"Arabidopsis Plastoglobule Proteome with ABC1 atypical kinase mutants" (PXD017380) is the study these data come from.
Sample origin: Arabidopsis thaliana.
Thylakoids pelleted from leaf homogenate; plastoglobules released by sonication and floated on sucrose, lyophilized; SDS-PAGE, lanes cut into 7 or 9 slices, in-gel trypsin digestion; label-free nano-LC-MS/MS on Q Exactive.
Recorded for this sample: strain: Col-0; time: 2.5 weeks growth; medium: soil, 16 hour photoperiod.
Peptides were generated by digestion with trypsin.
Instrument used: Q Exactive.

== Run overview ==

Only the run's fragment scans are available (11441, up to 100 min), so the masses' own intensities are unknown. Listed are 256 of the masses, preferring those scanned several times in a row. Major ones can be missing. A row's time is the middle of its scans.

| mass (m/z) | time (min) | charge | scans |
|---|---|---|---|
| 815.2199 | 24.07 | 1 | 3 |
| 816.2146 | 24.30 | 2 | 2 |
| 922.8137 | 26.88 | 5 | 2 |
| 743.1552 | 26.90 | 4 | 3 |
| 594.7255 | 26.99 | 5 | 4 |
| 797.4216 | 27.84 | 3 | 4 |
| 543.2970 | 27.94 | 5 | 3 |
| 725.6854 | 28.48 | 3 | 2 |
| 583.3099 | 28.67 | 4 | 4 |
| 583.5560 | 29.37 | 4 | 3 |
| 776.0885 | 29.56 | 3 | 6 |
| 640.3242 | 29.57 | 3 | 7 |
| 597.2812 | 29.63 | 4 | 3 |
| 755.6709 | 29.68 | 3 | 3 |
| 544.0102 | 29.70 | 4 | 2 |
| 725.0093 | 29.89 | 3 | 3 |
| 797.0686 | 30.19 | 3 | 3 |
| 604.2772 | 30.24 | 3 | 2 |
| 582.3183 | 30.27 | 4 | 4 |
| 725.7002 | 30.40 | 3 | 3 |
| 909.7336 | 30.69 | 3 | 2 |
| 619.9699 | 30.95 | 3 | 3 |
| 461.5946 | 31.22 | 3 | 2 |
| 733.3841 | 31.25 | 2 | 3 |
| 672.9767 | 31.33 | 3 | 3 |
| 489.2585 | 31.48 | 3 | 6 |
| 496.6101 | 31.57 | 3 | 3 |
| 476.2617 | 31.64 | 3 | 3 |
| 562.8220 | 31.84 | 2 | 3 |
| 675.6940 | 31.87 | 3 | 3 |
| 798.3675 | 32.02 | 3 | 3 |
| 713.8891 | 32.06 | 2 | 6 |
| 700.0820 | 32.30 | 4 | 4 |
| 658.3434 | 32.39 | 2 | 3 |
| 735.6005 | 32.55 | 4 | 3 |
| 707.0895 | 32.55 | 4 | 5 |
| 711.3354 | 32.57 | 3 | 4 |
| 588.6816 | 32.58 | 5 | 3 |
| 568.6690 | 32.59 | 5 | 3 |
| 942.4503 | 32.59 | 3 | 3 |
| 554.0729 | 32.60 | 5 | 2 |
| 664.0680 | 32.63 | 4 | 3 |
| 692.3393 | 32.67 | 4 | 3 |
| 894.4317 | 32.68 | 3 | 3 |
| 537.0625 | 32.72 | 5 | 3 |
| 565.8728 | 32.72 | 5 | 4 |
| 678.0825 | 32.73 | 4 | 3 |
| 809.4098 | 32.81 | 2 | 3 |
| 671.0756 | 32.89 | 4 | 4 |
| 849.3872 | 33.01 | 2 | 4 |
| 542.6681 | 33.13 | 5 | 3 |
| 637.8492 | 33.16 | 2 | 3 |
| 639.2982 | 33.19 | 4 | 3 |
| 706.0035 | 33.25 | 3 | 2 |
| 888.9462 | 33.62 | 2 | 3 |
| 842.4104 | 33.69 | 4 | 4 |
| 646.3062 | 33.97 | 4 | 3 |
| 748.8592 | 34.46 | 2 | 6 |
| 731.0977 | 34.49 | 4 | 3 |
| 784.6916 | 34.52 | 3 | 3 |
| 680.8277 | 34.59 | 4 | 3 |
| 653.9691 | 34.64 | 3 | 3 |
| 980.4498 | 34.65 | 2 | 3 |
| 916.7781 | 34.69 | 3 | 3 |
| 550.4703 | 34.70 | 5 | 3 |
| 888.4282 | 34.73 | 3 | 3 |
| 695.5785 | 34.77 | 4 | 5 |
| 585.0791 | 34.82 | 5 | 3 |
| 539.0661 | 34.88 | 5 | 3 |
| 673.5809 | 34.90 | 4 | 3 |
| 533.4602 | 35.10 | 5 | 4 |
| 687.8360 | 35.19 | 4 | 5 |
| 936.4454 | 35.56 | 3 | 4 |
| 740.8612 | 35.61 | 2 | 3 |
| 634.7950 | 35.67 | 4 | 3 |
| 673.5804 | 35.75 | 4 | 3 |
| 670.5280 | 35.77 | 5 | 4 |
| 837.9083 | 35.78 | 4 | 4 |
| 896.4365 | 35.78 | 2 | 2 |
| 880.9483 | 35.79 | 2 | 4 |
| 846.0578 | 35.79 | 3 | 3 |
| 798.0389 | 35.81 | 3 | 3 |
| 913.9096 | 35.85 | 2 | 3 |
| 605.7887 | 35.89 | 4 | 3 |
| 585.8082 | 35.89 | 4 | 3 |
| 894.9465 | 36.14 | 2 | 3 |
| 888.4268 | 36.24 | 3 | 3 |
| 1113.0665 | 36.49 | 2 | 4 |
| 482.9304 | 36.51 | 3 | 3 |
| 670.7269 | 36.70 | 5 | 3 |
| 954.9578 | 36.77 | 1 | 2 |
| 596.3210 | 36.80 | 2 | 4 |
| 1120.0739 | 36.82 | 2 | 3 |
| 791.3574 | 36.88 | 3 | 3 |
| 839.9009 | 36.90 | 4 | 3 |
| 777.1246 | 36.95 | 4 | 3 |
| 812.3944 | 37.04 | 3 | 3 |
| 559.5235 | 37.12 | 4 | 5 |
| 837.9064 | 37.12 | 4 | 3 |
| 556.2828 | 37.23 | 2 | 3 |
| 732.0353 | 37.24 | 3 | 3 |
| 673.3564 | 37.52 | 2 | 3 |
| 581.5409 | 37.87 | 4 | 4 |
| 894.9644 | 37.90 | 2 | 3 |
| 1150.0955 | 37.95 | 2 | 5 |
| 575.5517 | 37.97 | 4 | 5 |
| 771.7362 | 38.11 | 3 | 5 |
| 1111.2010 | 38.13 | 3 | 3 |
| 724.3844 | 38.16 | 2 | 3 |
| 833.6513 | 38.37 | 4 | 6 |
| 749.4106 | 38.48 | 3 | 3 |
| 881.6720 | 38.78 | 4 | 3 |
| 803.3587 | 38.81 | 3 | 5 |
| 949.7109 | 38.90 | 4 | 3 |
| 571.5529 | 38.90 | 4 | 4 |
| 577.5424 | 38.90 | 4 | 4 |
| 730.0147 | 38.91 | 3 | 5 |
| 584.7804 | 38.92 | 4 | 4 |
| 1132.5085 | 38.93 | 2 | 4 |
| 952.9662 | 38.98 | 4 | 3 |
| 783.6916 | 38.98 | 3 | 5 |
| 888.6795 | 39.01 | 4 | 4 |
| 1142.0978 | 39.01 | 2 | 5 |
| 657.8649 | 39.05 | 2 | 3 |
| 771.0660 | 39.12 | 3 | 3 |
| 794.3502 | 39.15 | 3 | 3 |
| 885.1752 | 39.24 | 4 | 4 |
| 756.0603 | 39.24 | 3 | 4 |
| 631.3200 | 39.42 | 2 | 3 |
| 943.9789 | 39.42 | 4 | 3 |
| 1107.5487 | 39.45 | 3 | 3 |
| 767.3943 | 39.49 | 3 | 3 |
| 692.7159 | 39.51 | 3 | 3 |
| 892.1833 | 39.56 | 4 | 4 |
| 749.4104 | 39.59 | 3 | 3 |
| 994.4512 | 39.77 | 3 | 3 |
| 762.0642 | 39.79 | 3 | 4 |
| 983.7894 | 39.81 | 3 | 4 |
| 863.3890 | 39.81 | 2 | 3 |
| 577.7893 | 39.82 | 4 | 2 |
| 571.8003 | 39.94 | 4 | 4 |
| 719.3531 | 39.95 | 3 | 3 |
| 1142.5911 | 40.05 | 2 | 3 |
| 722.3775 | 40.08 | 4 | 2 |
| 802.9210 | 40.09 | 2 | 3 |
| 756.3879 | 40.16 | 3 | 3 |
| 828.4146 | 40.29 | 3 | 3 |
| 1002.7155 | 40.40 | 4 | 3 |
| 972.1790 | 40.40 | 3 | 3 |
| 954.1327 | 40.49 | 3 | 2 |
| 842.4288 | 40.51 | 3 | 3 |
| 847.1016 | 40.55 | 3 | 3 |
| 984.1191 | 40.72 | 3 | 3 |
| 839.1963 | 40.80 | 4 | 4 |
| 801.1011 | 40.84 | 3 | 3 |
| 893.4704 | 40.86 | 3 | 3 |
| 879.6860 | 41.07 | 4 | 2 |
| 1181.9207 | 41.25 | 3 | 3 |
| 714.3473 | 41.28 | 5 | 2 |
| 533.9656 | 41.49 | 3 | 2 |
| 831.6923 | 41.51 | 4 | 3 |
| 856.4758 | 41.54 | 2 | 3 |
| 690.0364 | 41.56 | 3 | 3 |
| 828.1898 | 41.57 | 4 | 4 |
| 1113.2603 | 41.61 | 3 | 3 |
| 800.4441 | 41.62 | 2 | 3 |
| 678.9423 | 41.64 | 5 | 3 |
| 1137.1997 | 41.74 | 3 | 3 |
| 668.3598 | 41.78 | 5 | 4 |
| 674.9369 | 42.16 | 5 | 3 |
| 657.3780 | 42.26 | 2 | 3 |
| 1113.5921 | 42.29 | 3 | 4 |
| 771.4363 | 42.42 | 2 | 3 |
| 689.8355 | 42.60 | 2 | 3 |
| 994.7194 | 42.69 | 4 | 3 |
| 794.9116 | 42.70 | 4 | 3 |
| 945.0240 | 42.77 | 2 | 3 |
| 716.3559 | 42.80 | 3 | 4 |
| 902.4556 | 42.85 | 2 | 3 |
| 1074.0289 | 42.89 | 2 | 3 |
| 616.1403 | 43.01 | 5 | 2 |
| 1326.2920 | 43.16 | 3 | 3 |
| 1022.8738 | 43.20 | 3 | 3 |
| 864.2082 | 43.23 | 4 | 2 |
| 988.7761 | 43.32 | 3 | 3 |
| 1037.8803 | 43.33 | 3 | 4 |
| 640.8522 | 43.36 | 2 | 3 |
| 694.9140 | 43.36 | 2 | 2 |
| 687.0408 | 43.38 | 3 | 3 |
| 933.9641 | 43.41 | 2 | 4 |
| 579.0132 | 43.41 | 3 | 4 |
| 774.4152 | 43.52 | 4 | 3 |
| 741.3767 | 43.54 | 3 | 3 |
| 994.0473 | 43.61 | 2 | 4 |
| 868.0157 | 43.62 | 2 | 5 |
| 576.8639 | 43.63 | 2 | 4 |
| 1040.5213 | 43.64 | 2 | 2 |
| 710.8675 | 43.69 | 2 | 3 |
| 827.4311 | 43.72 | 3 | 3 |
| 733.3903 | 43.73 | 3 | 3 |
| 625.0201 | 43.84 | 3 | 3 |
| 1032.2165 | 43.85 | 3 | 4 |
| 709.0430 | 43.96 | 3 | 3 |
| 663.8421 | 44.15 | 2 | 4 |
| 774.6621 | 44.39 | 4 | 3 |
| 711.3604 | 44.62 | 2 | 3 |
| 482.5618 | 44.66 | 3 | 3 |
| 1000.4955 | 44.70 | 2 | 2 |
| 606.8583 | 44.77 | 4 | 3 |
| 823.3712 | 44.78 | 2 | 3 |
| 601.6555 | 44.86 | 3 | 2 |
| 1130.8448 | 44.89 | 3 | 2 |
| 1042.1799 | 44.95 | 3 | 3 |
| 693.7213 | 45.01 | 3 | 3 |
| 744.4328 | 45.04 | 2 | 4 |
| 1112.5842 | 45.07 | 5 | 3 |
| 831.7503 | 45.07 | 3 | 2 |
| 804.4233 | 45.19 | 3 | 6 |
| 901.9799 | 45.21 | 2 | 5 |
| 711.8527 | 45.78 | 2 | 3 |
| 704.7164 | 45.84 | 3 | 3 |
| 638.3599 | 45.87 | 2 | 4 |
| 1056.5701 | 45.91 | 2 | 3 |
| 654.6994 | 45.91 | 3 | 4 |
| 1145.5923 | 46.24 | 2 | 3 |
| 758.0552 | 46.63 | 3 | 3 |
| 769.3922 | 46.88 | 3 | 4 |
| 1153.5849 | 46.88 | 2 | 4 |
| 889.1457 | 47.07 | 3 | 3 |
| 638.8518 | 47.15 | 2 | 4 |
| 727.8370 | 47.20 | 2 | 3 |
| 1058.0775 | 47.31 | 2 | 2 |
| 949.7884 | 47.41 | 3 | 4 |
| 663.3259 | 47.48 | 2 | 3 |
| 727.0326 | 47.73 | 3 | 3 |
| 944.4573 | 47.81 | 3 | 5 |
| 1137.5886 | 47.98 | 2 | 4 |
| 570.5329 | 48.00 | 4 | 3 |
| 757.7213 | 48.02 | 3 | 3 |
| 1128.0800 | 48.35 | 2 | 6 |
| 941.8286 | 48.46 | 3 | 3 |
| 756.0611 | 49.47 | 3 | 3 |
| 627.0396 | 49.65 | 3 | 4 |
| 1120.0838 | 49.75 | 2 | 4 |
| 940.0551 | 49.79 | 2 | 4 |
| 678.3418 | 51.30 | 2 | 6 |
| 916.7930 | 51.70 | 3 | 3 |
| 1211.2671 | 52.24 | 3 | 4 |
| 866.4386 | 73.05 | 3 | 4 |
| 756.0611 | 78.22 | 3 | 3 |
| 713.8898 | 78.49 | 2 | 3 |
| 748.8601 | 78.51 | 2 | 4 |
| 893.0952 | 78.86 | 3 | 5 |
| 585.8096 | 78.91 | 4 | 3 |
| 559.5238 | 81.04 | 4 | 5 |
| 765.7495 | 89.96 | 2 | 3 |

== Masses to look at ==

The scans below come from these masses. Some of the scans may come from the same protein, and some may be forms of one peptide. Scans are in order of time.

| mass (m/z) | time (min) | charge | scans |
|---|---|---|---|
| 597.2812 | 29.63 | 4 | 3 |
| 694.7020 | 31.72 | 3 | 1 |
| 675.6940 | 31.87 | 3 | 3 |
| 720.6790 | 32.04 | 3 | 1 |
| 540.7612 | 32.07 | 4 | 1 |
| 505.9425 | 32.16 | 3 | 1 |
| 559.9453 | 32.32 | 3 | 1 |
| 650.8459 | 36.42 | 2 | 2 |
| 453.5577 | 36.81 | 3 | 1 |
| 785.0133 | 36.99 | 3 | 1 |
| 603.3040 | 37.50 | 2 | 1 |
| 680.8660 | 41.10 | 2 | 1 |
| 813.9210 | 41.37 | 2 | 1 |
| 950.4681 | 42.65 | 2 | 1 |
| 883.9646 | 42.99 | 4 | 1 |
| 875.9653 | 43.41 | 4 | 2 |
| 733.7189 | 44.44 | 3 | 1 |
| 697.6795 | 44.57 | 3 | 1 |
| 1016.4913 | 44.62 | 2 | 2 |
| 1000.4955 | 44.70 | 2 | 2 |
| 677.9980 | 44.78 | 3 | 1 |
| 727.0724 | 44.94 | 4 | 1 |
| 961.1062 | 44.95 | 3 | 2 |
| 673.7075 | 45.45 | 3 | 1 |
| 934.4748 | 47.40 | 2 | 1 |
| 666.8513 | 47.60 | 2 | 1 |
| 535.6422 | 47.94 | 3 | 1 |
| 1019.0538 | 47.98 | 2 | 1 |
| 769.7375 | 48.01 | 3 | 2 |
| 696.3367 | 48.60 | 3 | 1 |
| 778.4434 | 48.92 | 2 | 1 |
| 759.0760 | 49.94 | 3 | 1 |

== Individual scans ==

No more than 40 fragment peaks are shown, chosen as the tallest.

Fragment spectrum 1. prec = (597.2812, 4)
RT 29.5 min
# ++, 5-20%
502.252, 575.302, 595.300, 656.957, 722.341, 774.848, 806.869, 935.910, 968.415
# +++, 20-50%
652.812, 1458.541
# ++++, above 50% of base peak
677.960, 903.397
Call: AGLLPEEENEDADQGKDPM(+15.99)RR, probability 0.90
Ions assigned:
502.25 → y8²⁺
575.30 → y4
595.30 → y10²⁺
652.81 → y11²⁺
677.96 → y17³⁺
903.40 → y15²⁺

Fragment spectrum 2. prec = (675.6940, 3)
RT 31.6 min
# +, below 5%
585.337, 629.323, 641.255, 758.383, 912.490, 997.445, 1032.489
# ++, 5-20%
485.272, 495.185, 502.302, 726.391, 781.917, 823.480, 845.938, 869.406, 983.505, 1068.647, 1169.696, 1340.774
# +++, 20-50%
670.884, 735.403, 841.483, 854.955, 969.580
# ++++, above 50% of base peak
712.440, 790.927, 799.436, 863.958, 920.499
Call: ANIEQEGNTVKEPIQNIK, probability 0.99
Ions assigned:
485.27 → y4-NH3
502.30 → y4
670.88 → y12²⁺
712.44 → y6
735.40 → y13²⁺
790.93 → y14-NH3²⁺
799.44 → y14²⁺
823.48 → y7-H2O
841.48 → y7
854.96 → y15-H2O²⁺
863.96 → y15²⁺
920.50 → y16²⁺
969.58 → y8
1068.65 → y9
1169.70 → y10

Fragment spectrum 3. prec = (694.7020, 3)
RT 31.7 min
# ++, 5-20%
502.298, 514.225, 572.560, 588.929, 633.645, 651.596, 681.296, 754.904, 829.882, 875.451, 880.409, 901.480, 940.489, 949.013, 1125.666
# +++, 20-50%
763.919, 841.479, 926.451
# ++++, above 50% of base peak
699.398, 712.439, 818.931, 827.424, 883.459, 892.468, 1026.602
Compared with scan 2, this peptide measures about 57.02 Da heavier. Recurring here: that scan's y4, y6 and y7. Shifted by that mass, divided by the ion's charge: that scan's y8 to 1026.60, y9 to 1125.67, y12²⁺ to 699.40, y13²⁺ to 763.92, y15²⁺ to 892.47.
Call: ANIEQEGNTVK(+57.02)EPIQNIK, probability 0.75
Ions assigned:
502.30 → y4
699.40 → y12²⁺
712.44 → y6
754.90 → y13-H2O²⁺
763.92 → y13²⁺
818.93 → y14-H2O²⁺
841.48 → y7
883.46 → y15-H2O²⁺
892.47 → y15²⁺
940.49 → y16-NH3²⁺
949.01 → y16²⁺
1026.60 → y8
1125.67 → y9

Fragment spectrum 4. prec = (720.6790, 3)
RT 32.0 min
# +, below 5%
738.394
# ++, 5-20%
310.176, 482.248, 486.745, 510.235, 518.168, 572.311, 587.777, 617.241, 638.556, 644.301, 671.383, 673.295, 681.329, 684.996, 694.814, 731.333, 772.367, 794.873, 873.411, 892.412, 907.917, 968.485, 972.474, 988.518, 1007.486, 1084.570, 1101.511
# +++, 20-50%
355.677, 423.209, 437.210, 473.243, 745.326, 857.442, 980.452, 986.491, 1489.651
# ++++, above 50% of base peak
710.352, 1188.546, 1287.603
Call: SIKEDHYVSDEGEVVYYK, probability 0.99
Ions assigned:
310.18 → y2
355.68 → b6²⁺
437.21 → b7²⁺
473.24 → y3
486.75 → b8²⁺
510.24 → int KEDH
572.31 → y4
587.78 → b10²⁺
644.30 → y11²⁺
671.38 → y5
710.35 → b6
745.33 → b13²⁺
794.87 → b14²⁺
857.44 → y7
873.41 → b7
968.49 → y8-H2O
972.47 → b8
980.45 → y16²⁺
986.49 → y8
1101.51 → y9
1188.55 → y10
1287.60 → y11
1489.65 → b13

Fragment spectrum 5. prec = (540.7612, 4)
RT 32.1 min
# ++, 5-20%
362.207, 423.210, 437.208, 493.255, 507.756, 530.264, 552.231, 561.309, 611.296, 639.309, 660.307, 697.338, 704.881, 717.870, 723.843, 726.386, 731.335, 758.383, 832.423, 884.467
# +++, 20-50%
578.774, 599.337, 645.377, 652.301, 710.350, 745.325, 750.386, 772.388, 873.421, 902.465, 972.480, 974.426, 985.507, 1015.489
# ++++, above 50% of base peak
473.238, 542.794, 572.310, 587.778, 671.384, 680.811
Same neutral mass as scan 4, in a different charge state and at about the same time. Shared peaks include that scan's b7, b7²⁺, b8, b10²⁺, b13²⁺, y3, y4 and y5.
Call: SIKEDHYVSDEGEVVYYK, probability 0.99
Ions assigned:
437.21 → b7²⁺
473.24 → y3
530.26 → b9²⁺
572.31 → y4
578.77 → b10-H2O²⁺
587.78 → b10²⁺
652.30 → b11²⁺
671.38 → y5
680.81 → b12²⁺
710.35 → b6
745.33 → b13²⁺
873.42 → b7
972.48 → b8

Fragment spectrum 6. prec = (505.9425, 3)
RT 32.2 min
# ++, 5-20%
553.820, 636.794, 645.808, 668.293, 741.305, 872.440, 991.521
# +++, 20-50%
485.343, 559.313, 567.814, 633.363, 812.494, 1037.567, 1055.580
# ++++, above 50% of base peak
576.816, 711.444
Call: SYLPS(+27.99)QTPEPLKK, probability 0.85
Ions assigned:
485.34 → y4
567.81 → y10-H2O²⁺
576.82 → y10²⁺
633.36 → y11²⁺
668.29 → int PS(+27.99)QTPE
711.44 → y6
812.49 → y7
1037.57 → y9-H2O
1055.58 → y9

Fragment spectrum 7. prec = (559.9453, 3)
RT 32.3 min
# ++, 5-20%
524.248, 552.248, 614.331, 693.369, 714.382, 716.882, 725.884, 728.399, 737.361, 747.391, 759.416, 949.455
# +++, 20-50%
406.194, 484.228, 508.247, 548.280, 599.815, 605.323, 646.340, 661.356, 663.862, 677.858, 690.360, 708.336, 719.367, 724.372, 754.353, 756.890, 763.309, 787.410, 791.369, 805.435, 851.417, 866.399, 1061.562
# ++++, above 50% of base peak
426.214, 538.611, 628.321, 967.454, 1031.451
Call: YELLKPTSEHGVTGM(+15.99), probability 0.99
Ions assigned:
406.19 → b3
538.61 → p-CH4SO³⁺
552.25 → int PTSEH
599.82 → b10²⁺
628.32 → b11²⁺
677.86 → b12²⁺
693.37 → y13²⁺
719.37 → b13-H2O²⁺
756.89 → b14²⁺
967.45 → y10-CH4SO
1031.45 → y10
1061.56 → b9

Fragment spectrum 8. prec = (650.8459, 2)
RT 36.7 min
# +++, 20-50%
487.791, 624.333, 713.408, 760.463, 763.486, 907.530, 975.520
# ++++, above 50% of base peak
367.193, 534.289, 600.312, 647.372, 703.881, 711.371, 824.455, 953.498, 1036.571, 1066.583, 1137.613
Call: YALELSSAVYGK, probability 0.99
Ions assigned:
624.33 → y6
711.37 → y7
824.46 → y8
953.50 → y9
1066.58 → y10
1137.61 → y11

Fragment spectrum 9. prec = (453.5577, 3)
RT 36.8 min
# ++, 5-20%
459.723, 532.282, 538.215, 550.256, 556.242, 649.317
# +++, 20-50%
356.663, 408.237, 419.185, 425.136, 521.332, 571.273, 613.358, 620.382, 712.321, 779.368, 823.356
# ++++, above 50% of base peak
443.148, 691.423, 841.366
Call: LQYLEGVIDER, carrying an aluminium ion in place of three protons (+23.958 Da) at an undetermined site, probability 0.40
Ions assigned:
356.66 → y6²⁺
425.14 → y3-H2O
443.15 → y3
538.22 → y4-H2O
550.26 → y9-H2O²⁺
712.32 → y6
823.36 → y7-H2O
841.37 → y7

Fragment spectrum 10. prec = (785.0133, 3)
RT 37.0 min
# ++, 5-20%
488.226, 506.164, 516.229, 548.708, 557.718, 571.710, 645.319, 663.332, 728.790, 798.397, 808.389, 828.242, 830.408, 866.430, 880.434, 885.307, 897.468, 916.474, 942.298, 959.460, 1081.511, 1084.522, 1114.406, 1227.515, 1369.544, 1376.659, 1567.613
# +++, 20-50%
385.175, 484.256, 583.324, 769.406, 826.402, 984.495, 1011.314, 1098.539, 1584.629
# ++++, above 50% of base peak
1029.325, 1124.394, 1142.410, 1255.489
Call: unassigned

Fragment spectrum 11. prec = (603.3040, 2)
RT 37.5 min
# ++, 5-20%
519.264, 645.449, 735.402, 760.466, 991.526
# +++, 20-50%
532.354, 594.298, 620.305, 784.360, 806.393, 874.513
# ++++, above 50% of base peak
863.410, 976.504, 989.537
Call: QTIGWTDWAK, probability 0.99
Ions assigned:
519.26 → y4
594.30 → p-H2O²⁺
620.31 → y5
784.36 → b7-H2O
806.39 → y6
863.41 → y7
976.50 → y8

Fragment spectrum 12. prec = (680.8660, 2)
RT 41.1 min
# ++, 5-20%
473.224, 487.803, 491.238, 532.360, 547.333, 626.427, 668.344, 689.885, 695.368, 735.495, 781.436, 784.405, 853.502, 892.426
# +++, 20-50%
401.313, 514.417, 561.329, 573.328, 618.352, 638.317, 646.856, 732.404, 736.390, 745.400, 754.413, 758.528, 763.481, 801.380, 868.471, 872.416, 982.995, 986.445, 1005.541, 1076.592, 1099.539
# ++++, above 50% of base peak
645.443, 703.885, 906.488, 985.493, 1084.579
Call: YLVLAYFENTK, probability 0.99
Ions assigned:
491.24 → y4
638.32 → y5
801.38 → y6
872.42 → y7
985.49 → y8
1084.58 → y9

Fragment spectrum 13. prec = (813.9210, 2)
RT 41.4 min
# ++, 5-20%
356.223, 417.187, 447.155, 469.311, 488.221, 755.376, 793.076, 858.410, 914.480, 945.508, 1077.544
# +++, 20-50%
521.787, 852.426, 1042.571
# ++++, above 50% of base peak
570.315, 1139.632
Call: FDPGAPPPFNLADIR, probability 0.60
Ions assigned:
488.22 → b5
521.79 → y9²⁺
570.32 → y10²⁺
945.51 → y8
1042.57 → y9
1139.63 → y10

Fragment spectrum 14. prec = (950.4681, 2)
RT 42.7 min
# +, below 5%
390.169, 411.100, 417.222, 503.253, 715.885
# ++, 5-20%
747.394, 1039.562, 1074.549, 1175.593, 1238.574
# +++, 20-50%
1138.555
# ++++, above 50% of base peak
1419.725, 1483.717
Call: GM(+15.99)VLPFTPLAM(+15.99)SFDDVK, probability 0.60
Ions assigned:
417.22 → b4
1074.55 → y10-CH4SO
1138.56 → y10
1175.59 → y11-CH4SO
1419.73 → y13-CH4SO
1483.72 → y13

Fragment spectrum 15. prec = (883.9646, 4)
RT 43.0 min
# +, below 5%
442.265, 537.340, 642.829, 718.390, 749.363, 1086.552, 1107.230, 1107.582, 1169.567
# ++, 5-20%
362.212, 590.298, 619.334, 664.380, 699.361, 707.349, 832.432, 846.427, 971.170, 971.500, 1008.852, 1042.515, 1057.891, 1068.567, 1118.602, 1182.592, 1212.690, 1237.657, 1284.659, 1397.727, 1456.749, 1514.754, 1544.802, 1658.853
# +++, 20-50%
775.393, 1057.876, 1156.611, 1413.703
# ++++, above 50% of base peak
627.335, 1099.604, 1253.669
Call: TLFFLSDDSTLRPVAIELTC(+57.02)PPNINKPQW(+31.99)K, probability 0.40
Ions assigned:
362.21 → b3
590.30 → y4
627.34 → y10²⁺
664.38 → int PPNINK
707.35 → y11²⁺
718.39 → y5
749.36 → y12-NH3²⁺
832.43 → y6
971.17 → y25³⁺
971.50 → y25³⁺ 13C
1008.85 → y26³⁺
1042.52 → y8-NH3
1057.88 → y27³⁺
1156.61 → y9
1237.66 → b22²⁺
1253.67 → y10
1413.70 → y11
1514.75 → y12

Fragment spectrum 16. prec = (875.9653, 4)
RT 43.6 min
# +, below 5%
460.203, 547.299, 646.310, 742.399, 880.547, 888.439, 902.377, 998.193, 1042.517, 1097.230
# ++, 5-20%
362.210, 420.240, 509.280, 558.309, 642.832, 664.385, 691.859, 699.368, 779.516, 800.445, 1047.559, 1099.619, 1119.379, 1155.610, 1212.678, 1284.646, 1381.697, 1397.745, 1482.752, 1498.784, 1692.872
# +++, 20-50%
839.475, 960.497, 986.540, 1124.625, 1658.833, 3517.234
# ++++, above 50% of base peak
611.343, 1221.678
Call: TLFFLSDDSTLRPVAIELTC(+57.02)PPNINKPQWK, probability 0.90
Ions assigned:
362.21 → b3
509.28 → b4
558.31 → y4
611.34 → y10²⁺
664.39 → int PPNINK
800.45 → y6
960.50 → y25³⁺
998.19 → y26³⁺
1124.63 → y9
1221.68 → y10
1381.70 → y11
1482.75 → y12

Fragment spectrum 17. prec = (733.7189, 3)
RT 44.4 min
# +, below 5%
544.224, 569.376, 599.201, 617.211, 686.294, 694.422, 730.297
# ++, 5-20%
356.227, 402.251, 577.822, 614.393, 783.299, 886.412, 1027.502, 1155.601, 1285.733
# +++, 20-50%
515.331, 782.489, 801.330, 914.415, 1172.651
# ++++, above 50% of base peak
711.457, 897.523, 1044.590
Call: ALGEAQ(+0.98)DDILQFDAPVLINR, probability 0.85
Ions assigned:
356.23 → y6²⁺
402.25 → y3
515.33 → y4
577.82 → y10-H2O²⁺
614.39 → y5
686.29 → b7
694.42 → y6-NH3
711.46 → y6
782.49 → y7
801.33 → b8
897.52 → y8
914.42 → b9
1027.50 → b10
1044.59 → y9
1172.65 → y10
1285.73 → y11

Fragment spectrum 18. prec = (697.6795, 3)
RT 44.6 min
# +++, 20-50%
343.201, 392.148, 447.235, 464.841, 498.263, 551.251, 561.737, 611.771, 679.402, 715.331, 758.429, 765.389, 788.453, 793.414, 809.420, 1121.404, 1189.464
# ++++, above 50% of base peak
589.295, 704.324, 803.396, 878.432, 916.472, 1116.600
Call: TNEEATETVSILVDGLEDR, probability 0.90
Ions assigned:
589.30 → y5
704.32 → y6
765.39 → y14-NH3²⁺
803.40 → y7
809.42 → y15²⁺
916.47 → y8
1116.60 → y10

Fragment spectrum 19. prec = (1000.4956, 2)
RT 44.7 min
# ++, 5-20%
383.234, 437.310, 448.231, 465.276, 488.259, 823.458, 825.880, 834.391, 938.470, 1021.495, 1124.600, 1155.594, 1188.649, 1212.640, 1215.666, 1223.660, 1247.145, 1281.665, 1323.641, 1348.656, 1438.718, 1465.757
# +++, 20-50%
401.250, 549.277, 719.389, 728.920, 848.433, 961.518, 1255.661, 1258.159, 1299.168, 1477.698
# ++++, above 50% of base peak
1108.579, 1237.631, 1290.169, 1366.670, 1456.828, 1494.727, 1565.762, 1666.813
Call: GYITAQEEFLEGITWSR, probability 0.99
Ions assigned:
448.23 → y3
488.26 → b5-H2O
549.28 → y4
719.39 → y6
848.43 → y7
961.52 → y8
1108.58 → y9
1237.63 → y10
1348.66 → y11-H2O
1366.67 → y11
1477.70 → y12-NH3
1494.73 → y12
1565.76 → y13
1666.81 → y14

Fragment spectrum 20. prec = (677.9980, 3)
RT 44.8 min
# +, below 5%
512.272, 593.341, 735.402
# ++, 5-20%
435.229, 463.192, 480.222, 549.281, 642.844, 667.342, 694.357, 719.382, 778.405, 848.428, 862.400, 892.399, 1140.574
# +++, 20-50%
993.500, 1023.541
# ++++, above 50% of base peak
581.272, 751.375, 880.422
Against scan 19, this peptide measures about 32.00 Da heavier. Shifted by that mass: that scan's y3 to 480.22, y4 to 581.27, y6 to 751.38, y7 to 880.42, y8 to 993.50.
Call: GYITAQEEFLEGITW(+31.99)SR, probability 0.85
Ions assigned:
435.23 → b4
463.19 → y3-NH3
480.22 → y3
581.27 → y4
694.36 → y5
751.38 → y6
862.40 → y7-H2O
880.42 → y7
892.40 → b8
993.50 → y8
1140.57 → y9

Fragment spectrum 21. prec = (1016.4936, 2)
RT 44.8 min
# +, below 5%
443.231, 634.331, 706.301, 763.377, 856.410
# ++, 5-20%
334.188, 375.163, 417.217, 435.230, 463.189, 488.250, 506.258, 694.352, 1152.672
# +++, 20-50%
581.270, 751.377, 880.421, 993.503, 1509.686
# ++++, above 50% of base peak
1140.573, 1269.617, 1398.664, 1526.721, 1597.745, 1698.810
Same neutral mass as scan 20, in a different charge state and at about the same time. Shared peaks include scan 20's b4, y4, y5, y6, y7, y8 and y9.
Call: GYITAQEEFLEGITW(+31.99)SR, probability 0.85
Ions assigned:
417.22 → b4-H2O
435.23 → b4
463.19 → y3-NH3
488.25 → b5-H2O
506.26 → b5
581.27 → y4
634.33 → b6
694.35 → y5
751.38 → y6
763.38 → b7
880.42 → y7
993.50 → y8
1140.57 → y9
1269.62 → y10
1398.66 → y11
1509.69 → y12-NH3
1526.72 → y12
1597.75 → y13
1698.81 → y14

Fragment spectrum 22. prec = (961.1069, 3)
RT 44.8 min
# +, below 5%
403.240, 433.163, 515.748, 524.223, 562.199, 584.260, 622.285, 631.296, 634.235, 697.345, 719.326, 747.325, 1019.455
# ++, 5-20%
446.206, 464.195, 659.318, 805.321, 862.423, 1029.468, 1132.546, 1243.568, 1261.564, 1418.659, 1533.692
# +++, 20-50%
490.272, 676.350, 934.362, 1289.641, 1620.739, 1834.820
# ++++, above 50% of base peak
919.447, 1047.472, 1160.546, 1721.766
Call: HYYPDEELITSDEELQGWWSEVR, probability 0.99
Ions assigned:
403.24 → y3
464.20 → b3
490.27 → y4
515.75 → y8-NH3²⁺
524.22 → b8²⁺
584.26 → int PDEEL
622.29 → b10-H2O²⁺
631.30 → b10²⁺
659.32 → y5-NH3
676.35 → y5
697.35 → int PDEELI
805.32 → b6
862.42 → y6
919.45 → y7
934.36 → b7
1160.55 → b9
1243.57 → b10-H2O
1261.56 → b10
1289.64 → y10
1418.66 → y11
1533.69 → y12
1620.74 → y13
1721.77 → y14
1834.82 → b15

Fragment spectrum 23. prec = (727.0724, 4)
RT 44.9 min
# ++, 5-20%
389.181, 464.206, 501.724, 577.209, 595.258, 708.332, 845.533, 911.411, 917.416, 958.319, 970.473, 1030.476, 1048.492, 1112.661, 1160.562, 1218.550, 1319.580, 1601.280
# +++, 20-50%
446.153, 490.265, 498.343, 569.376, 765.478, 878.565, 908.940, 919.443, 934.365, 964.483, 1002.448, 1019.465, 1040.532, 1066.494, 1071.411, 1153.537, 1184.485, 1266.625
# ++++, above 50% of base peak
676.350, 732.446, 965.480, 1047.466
Call: HYYPDEELITSDEELQGWWSEVR and an aluminium ion in place of three protons (+23.958 Da), position not fixed by the fragments, probability 0.40
Ions assigned:
490.27 → y4
676.35 → y5
908.94 → y15-H2O²⁺
919.44 → y7
958.32 → b7
965.48 → y16-H2O²⁺
1030.48 → y8-NH3
1071.41 → b8
1184.49 → b9

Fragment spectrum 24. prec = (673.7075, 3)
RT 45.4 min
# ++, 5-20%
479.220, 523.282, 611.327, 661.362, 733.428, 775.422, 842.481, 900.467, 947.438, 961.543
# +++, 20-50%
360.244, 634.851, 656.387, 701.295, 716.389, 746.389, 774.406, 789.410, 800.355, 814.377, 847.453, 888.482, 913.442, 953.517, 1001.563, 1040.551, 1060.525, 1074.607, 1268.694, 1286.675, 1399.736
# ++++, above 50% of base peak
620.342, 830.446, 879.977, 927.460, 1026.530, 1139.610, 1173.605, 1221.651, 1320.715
Call: LFVLDYH(+57.02)DLLLPYVNK, probability 0.75
Ions assigned:
523.28 → y4
620.34 → y5
634.85 → y10²⁺
716.39 → y11²⁺
733.43 → y6
830.45 → b13²⁺
879.98 → b14²⁺
927.46 → b7-H2O
953.52 → y15²⁺
1060.53 → b8
1074.61 → y9
1173.61 → b9
1268.69 → y10
1286.68 → b10
1399.74 → b11

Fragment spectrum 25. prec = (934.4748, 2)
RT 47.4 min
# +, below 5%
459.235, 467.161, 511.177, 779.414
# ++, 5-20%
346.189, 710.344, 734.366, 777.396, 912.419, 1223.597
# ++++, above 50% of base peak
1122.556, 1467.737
Call: GMVLPFTPLAMSFDDVK, probability 0.90
Ions assigned:
710.34 → y6
734.37 → y13²⁺
912.42 → y8
1122.56 → y10
1223.60 → y11
1467.74 → y13

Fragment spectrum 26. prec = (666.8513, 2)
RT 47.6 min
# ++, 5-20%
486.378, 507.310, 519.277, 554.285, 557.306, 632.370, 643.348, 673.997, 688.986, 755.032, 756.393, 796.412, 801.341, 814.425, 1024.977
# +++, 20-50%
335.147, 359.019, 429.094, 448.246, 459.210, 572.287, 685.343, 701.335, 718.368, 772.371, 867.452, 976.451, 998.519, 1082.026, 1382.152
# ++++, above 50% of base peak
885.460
Call: SLEEIELALTSGA, probability 0.90
Ions assigned:
448.25 → y5
459.21 → b4
519.28 → y6
554.29 → b5-H2O
572.29 → b5
632.37 → y7
701.34 → b6
796.41 → b7-H2O
814.43 → b7
867.45 → b8-H2O
885.46 → b8

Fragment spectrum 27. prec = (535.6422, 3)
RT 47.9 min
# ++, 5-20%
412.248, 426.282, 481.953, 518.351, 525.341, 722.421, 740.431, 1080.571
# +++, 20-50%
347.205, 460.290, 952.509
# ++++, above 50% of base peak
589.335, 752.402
Call: VVNVLQSLYEIATR, probability 0.99
Ions assigned:
347.21 → y3
412.25 → b4
460.29 → y4
525.34 → b5
589.34 → y5
722.42 → b7-H2O
740.43 → b7
752.40 → y6
952.51 → y8
1080.57 → y9

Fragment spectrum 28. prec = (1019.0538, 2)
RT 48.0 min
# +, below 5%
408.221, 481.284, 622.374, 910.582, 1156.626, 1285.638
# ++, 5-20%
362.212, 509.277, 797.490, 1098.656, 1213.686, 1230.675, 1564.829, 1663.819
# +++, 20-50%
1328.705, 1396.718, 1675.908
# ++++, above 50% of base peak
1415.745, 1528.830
Call: TLFFLSDDSTLRPVAIEL, probability 0.99
Ions assigned:
362.21 → b3
481.28 → a4
509.28 → b4
622.37 → b5
797.49 → y7
910.58 → y8
1098.66 → y10
1213.69 → y11
1328.71 → y12
1396.72 → b12
1415.75 → y13
1528.83 → y14
1675.91 → y15

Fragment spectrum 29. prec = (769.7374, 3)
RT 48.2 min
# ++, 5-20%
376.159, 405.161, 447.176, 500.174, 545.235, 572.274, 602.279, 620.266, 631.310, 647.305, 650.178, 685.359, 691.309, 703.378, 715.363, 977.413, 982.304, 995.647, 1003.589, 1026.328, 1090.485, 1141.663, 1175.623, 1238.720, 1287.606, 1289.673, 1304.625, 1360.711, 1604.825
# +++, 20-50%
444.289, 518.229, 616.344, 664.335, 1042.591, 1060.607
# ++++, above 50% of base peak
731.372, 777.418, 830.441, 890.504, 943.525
Call: LTIPDYPFANDGLILW(+31.99)DAIK, probability 0.35
Ions assigned:
518.23 → int LW(+31.99)DA
545.24 → int PFAND
647.31 → y5-NH3
664.34 → y5
685.36 → b6-H2O
691.31 → int PDYPFA
703.38 → b6
777.42 → y6
890.50 → y7
1003.59 → y8
1042.59 → y9-H2O
1060.61 → y9
1175.62 → y10
1287.61 → b12-NH3
1289.67 → y11
1304.63 → b12
1360.71 → y12
1604.83 → y14

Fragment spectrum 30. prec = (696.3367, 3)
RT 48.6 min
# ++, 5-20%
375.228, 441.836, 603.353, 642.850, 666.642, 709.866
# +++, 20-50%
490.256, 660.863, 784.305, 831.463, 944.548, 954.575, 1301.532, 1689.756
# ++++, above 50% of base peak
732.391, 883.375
Call: M(+15.99)M(+15.99)FVDQVMELVELDSLR, probability 0.98
Ions assigned:
603.35 → y5
732.39 → y6
784.31 → b6
831.46 → y7
883.38 → b7
944.55 → y8

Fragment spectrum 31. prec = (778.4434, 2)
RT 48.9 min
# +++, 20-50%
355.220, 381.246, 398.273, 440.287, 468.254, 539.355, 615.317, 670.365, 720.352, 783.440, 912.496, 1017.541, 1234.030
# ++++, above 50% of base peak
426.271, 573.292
Call: AVLAALPSIFPQIES, probability 0.90
Ions assigned:
426.27 → b5
539.36 → b6
573.29 → y5
720.35 → y6
1017.54 → y9

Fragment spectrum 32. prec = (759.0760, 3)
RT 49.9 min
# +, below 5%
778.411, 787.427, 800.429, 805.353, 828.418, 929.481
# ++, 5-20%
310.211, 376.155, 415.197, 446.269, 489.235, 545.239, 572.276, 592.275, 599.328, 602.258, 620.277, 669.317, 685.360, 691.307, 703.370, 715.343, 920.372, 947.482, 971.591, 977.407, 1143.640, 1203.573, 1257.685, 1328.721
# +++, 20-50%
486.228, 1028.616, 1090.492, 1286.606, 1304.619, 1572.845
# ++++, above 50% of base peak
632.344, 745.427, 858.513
Call: LTIPDYPFANDGLILWDAIK, probability 0.99
Ions assigned:
310.21 → b3-H2O
415.20 → int LWD
446.27 → y4
489.24 → int IPDY
545.24 → int PFAND
602.26 → int PFANDG
620.28 → int PDYPF
632.34 → y5
685.36 → b6-H2O
691.31 → int PDYPFA
703.37 → b6
745.43 → y6
778.41 → y14-NH3²⁺
800.43 → b7
858.51 → y7
929.48 → b8-H2O
947.48 → b8
971.59 → y8
1028.62 → y9
1143.64 → y10
1257.69 → y11
1286.61 → b12-H2O
1304.62 → b12
1328.72 → y12
1572.85 → y14

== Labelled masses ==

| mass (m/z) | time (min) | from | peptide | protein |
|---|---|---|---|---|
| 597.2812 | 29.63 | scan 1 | AGLLPEEENEDADQGKDPM(+15.99)RR | ABCG36 |
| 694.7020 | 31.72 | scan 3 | ANIEQEGNTVK(+57.02)EPIQNIK (uncertain) | LOX2, if the peptide is right |
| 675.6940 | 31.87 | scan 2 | ANIEQEGNTVKEPIQNIK | LOX2 |
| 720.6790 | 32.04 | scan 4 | SIKEDHYVSDEGEVVYYK | FAD7 |
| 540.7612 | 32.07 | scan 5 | SIKEDHYVSDEGEVVYYK | FAD7 |
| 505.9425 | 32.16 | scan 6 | SYLPS(+27.99)QTPEPLKK | LOX2 |
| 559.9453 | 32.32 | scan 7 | YELLKPTSEHGVTGM(+15.99) | LOX2 |
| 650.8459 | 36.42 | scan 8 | YALELSSAVYGK | LOX2 |
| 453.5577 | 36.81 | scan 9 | LQYLEGVIDER plus an aluminium ion in place of three protons (+23.958 Da), site not determined (only a guess) | LOX2, if the peptide is right |
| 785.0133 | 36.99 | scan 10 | unassigned | - |
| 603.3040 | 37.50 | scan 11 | QTIGWTDWAK | DIT1 |
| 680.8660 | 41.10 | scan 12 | YLVLAYFENTK | At3g28270 |
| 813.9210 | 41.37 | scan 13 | FDPGAPPPFNLADIR (uncertain) | FAD7 (or a close relative), if the peptide is right |
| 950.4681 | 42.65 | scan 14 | GM(+15.99)VLPFTPLAM(+15.99)SFDDVK (uncertain) | ABCG36 (or a close relative), if the peptide is right |
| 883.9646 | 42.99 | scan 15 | TLFFLSDDSTLRPVAIELTC(+57.02)PPNINKPQW(+31.99)K (only a guess) | LOX2, if the peptide is right |
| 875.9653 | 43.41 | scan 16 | TLFFLSDDSTLRPVAIELTC(+57.02)PPNINKPQWK | LOX2 |
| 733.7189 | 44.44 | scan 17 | ALGEAQ(+0.98)DDILQFDAPVLINR | LOX2 |
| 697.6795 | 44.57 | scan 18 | TNEEATETVSILVDGLEDR | At3g28270 |
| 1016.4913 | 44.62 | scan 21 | GYITAQEEFLEGITW(+31.99)SR | LOX2 |
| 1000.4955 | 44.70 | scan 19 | GYITAQEEFLEGITWSR | LOX2 |
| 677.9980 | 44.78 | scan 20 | GYITAQEEFLEGITW(+31.99)SR | LOX2 |
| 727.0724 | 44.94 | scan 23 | HYYPDEELITSDEELQGWWSEVR with an aluminium ion in place of three protons (+23.958 Da); the site is not settled (only a guess) | LOX2, if the peptide is right |
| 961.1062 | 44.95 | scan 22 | HYYPDEELITSDEELQGWWSEVR | LOX2 |
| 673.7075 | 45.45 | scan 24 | LFVLDYH(+57.02)DLLLPYVNK (uncertain) | LOX2, if the peptide is right |
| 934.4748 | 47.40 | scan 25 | GMVLPFTPLAMSFDDVK | ABCG36 (or a close relative) |
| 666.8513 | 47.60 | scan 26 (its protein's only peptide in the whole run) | SLEEIELALTSGA | At5g16150 (rests on one peptide) |
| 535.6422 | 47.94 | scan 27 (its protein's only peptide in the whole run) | VVNVLQSLYEIATR | CALS12 (rests on one peptide) |
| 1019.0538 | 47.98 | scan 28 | TLFFLSDDSTLRPVAIEL | LOX2 |
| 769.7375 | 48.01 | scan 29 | LTIPDYPFANDGLILW(+31.99)DAIK (only a guess) | LOX2, if the peptide is right |
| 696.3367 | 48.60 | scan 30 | M(+15.99)M(+15.99)FVDQVMELVELDSLR | ABCG36 |
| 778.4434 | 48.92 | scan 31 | AVLAALPSIFPQIES | LOX2 |
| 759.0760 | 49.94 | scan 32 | LTIPDYPFANDGLILWDAIK | LOX2 |

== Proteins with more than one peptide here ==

- Scans 1, 25 and 30: 3 peptides of ABC transporter G family member 36 (ABCG36, Q9XIE2). These scans cover residues 802-822, 857-873 and 991-1007 of its 1469 residues. 1 of the peptides could also come from a close relative. Scan 14 may belong here too.
- Scans 2, 6, 7, 8, 16, 17, 19, 20, 21, 22, 28, 31 and 32: 11 peptides of Lipoxygenase 2, chloroplastic (LOX2, P38418). These scans cover residues 57-74, 77-93, 202-214, 315-329, 370-389, 490-519, 617-628, 659-678, 687-709 and 874-888 of its 896 residues. Scans 3, 9, 15, 23, 24 and 29 may belong here too.
- Scans 12 and 18: 2 peptides of UPF0496 protein At3g28270 (At3g28270, Q9LHD9). These scans cover residues 95-105 and 290-308 of its 374 residues.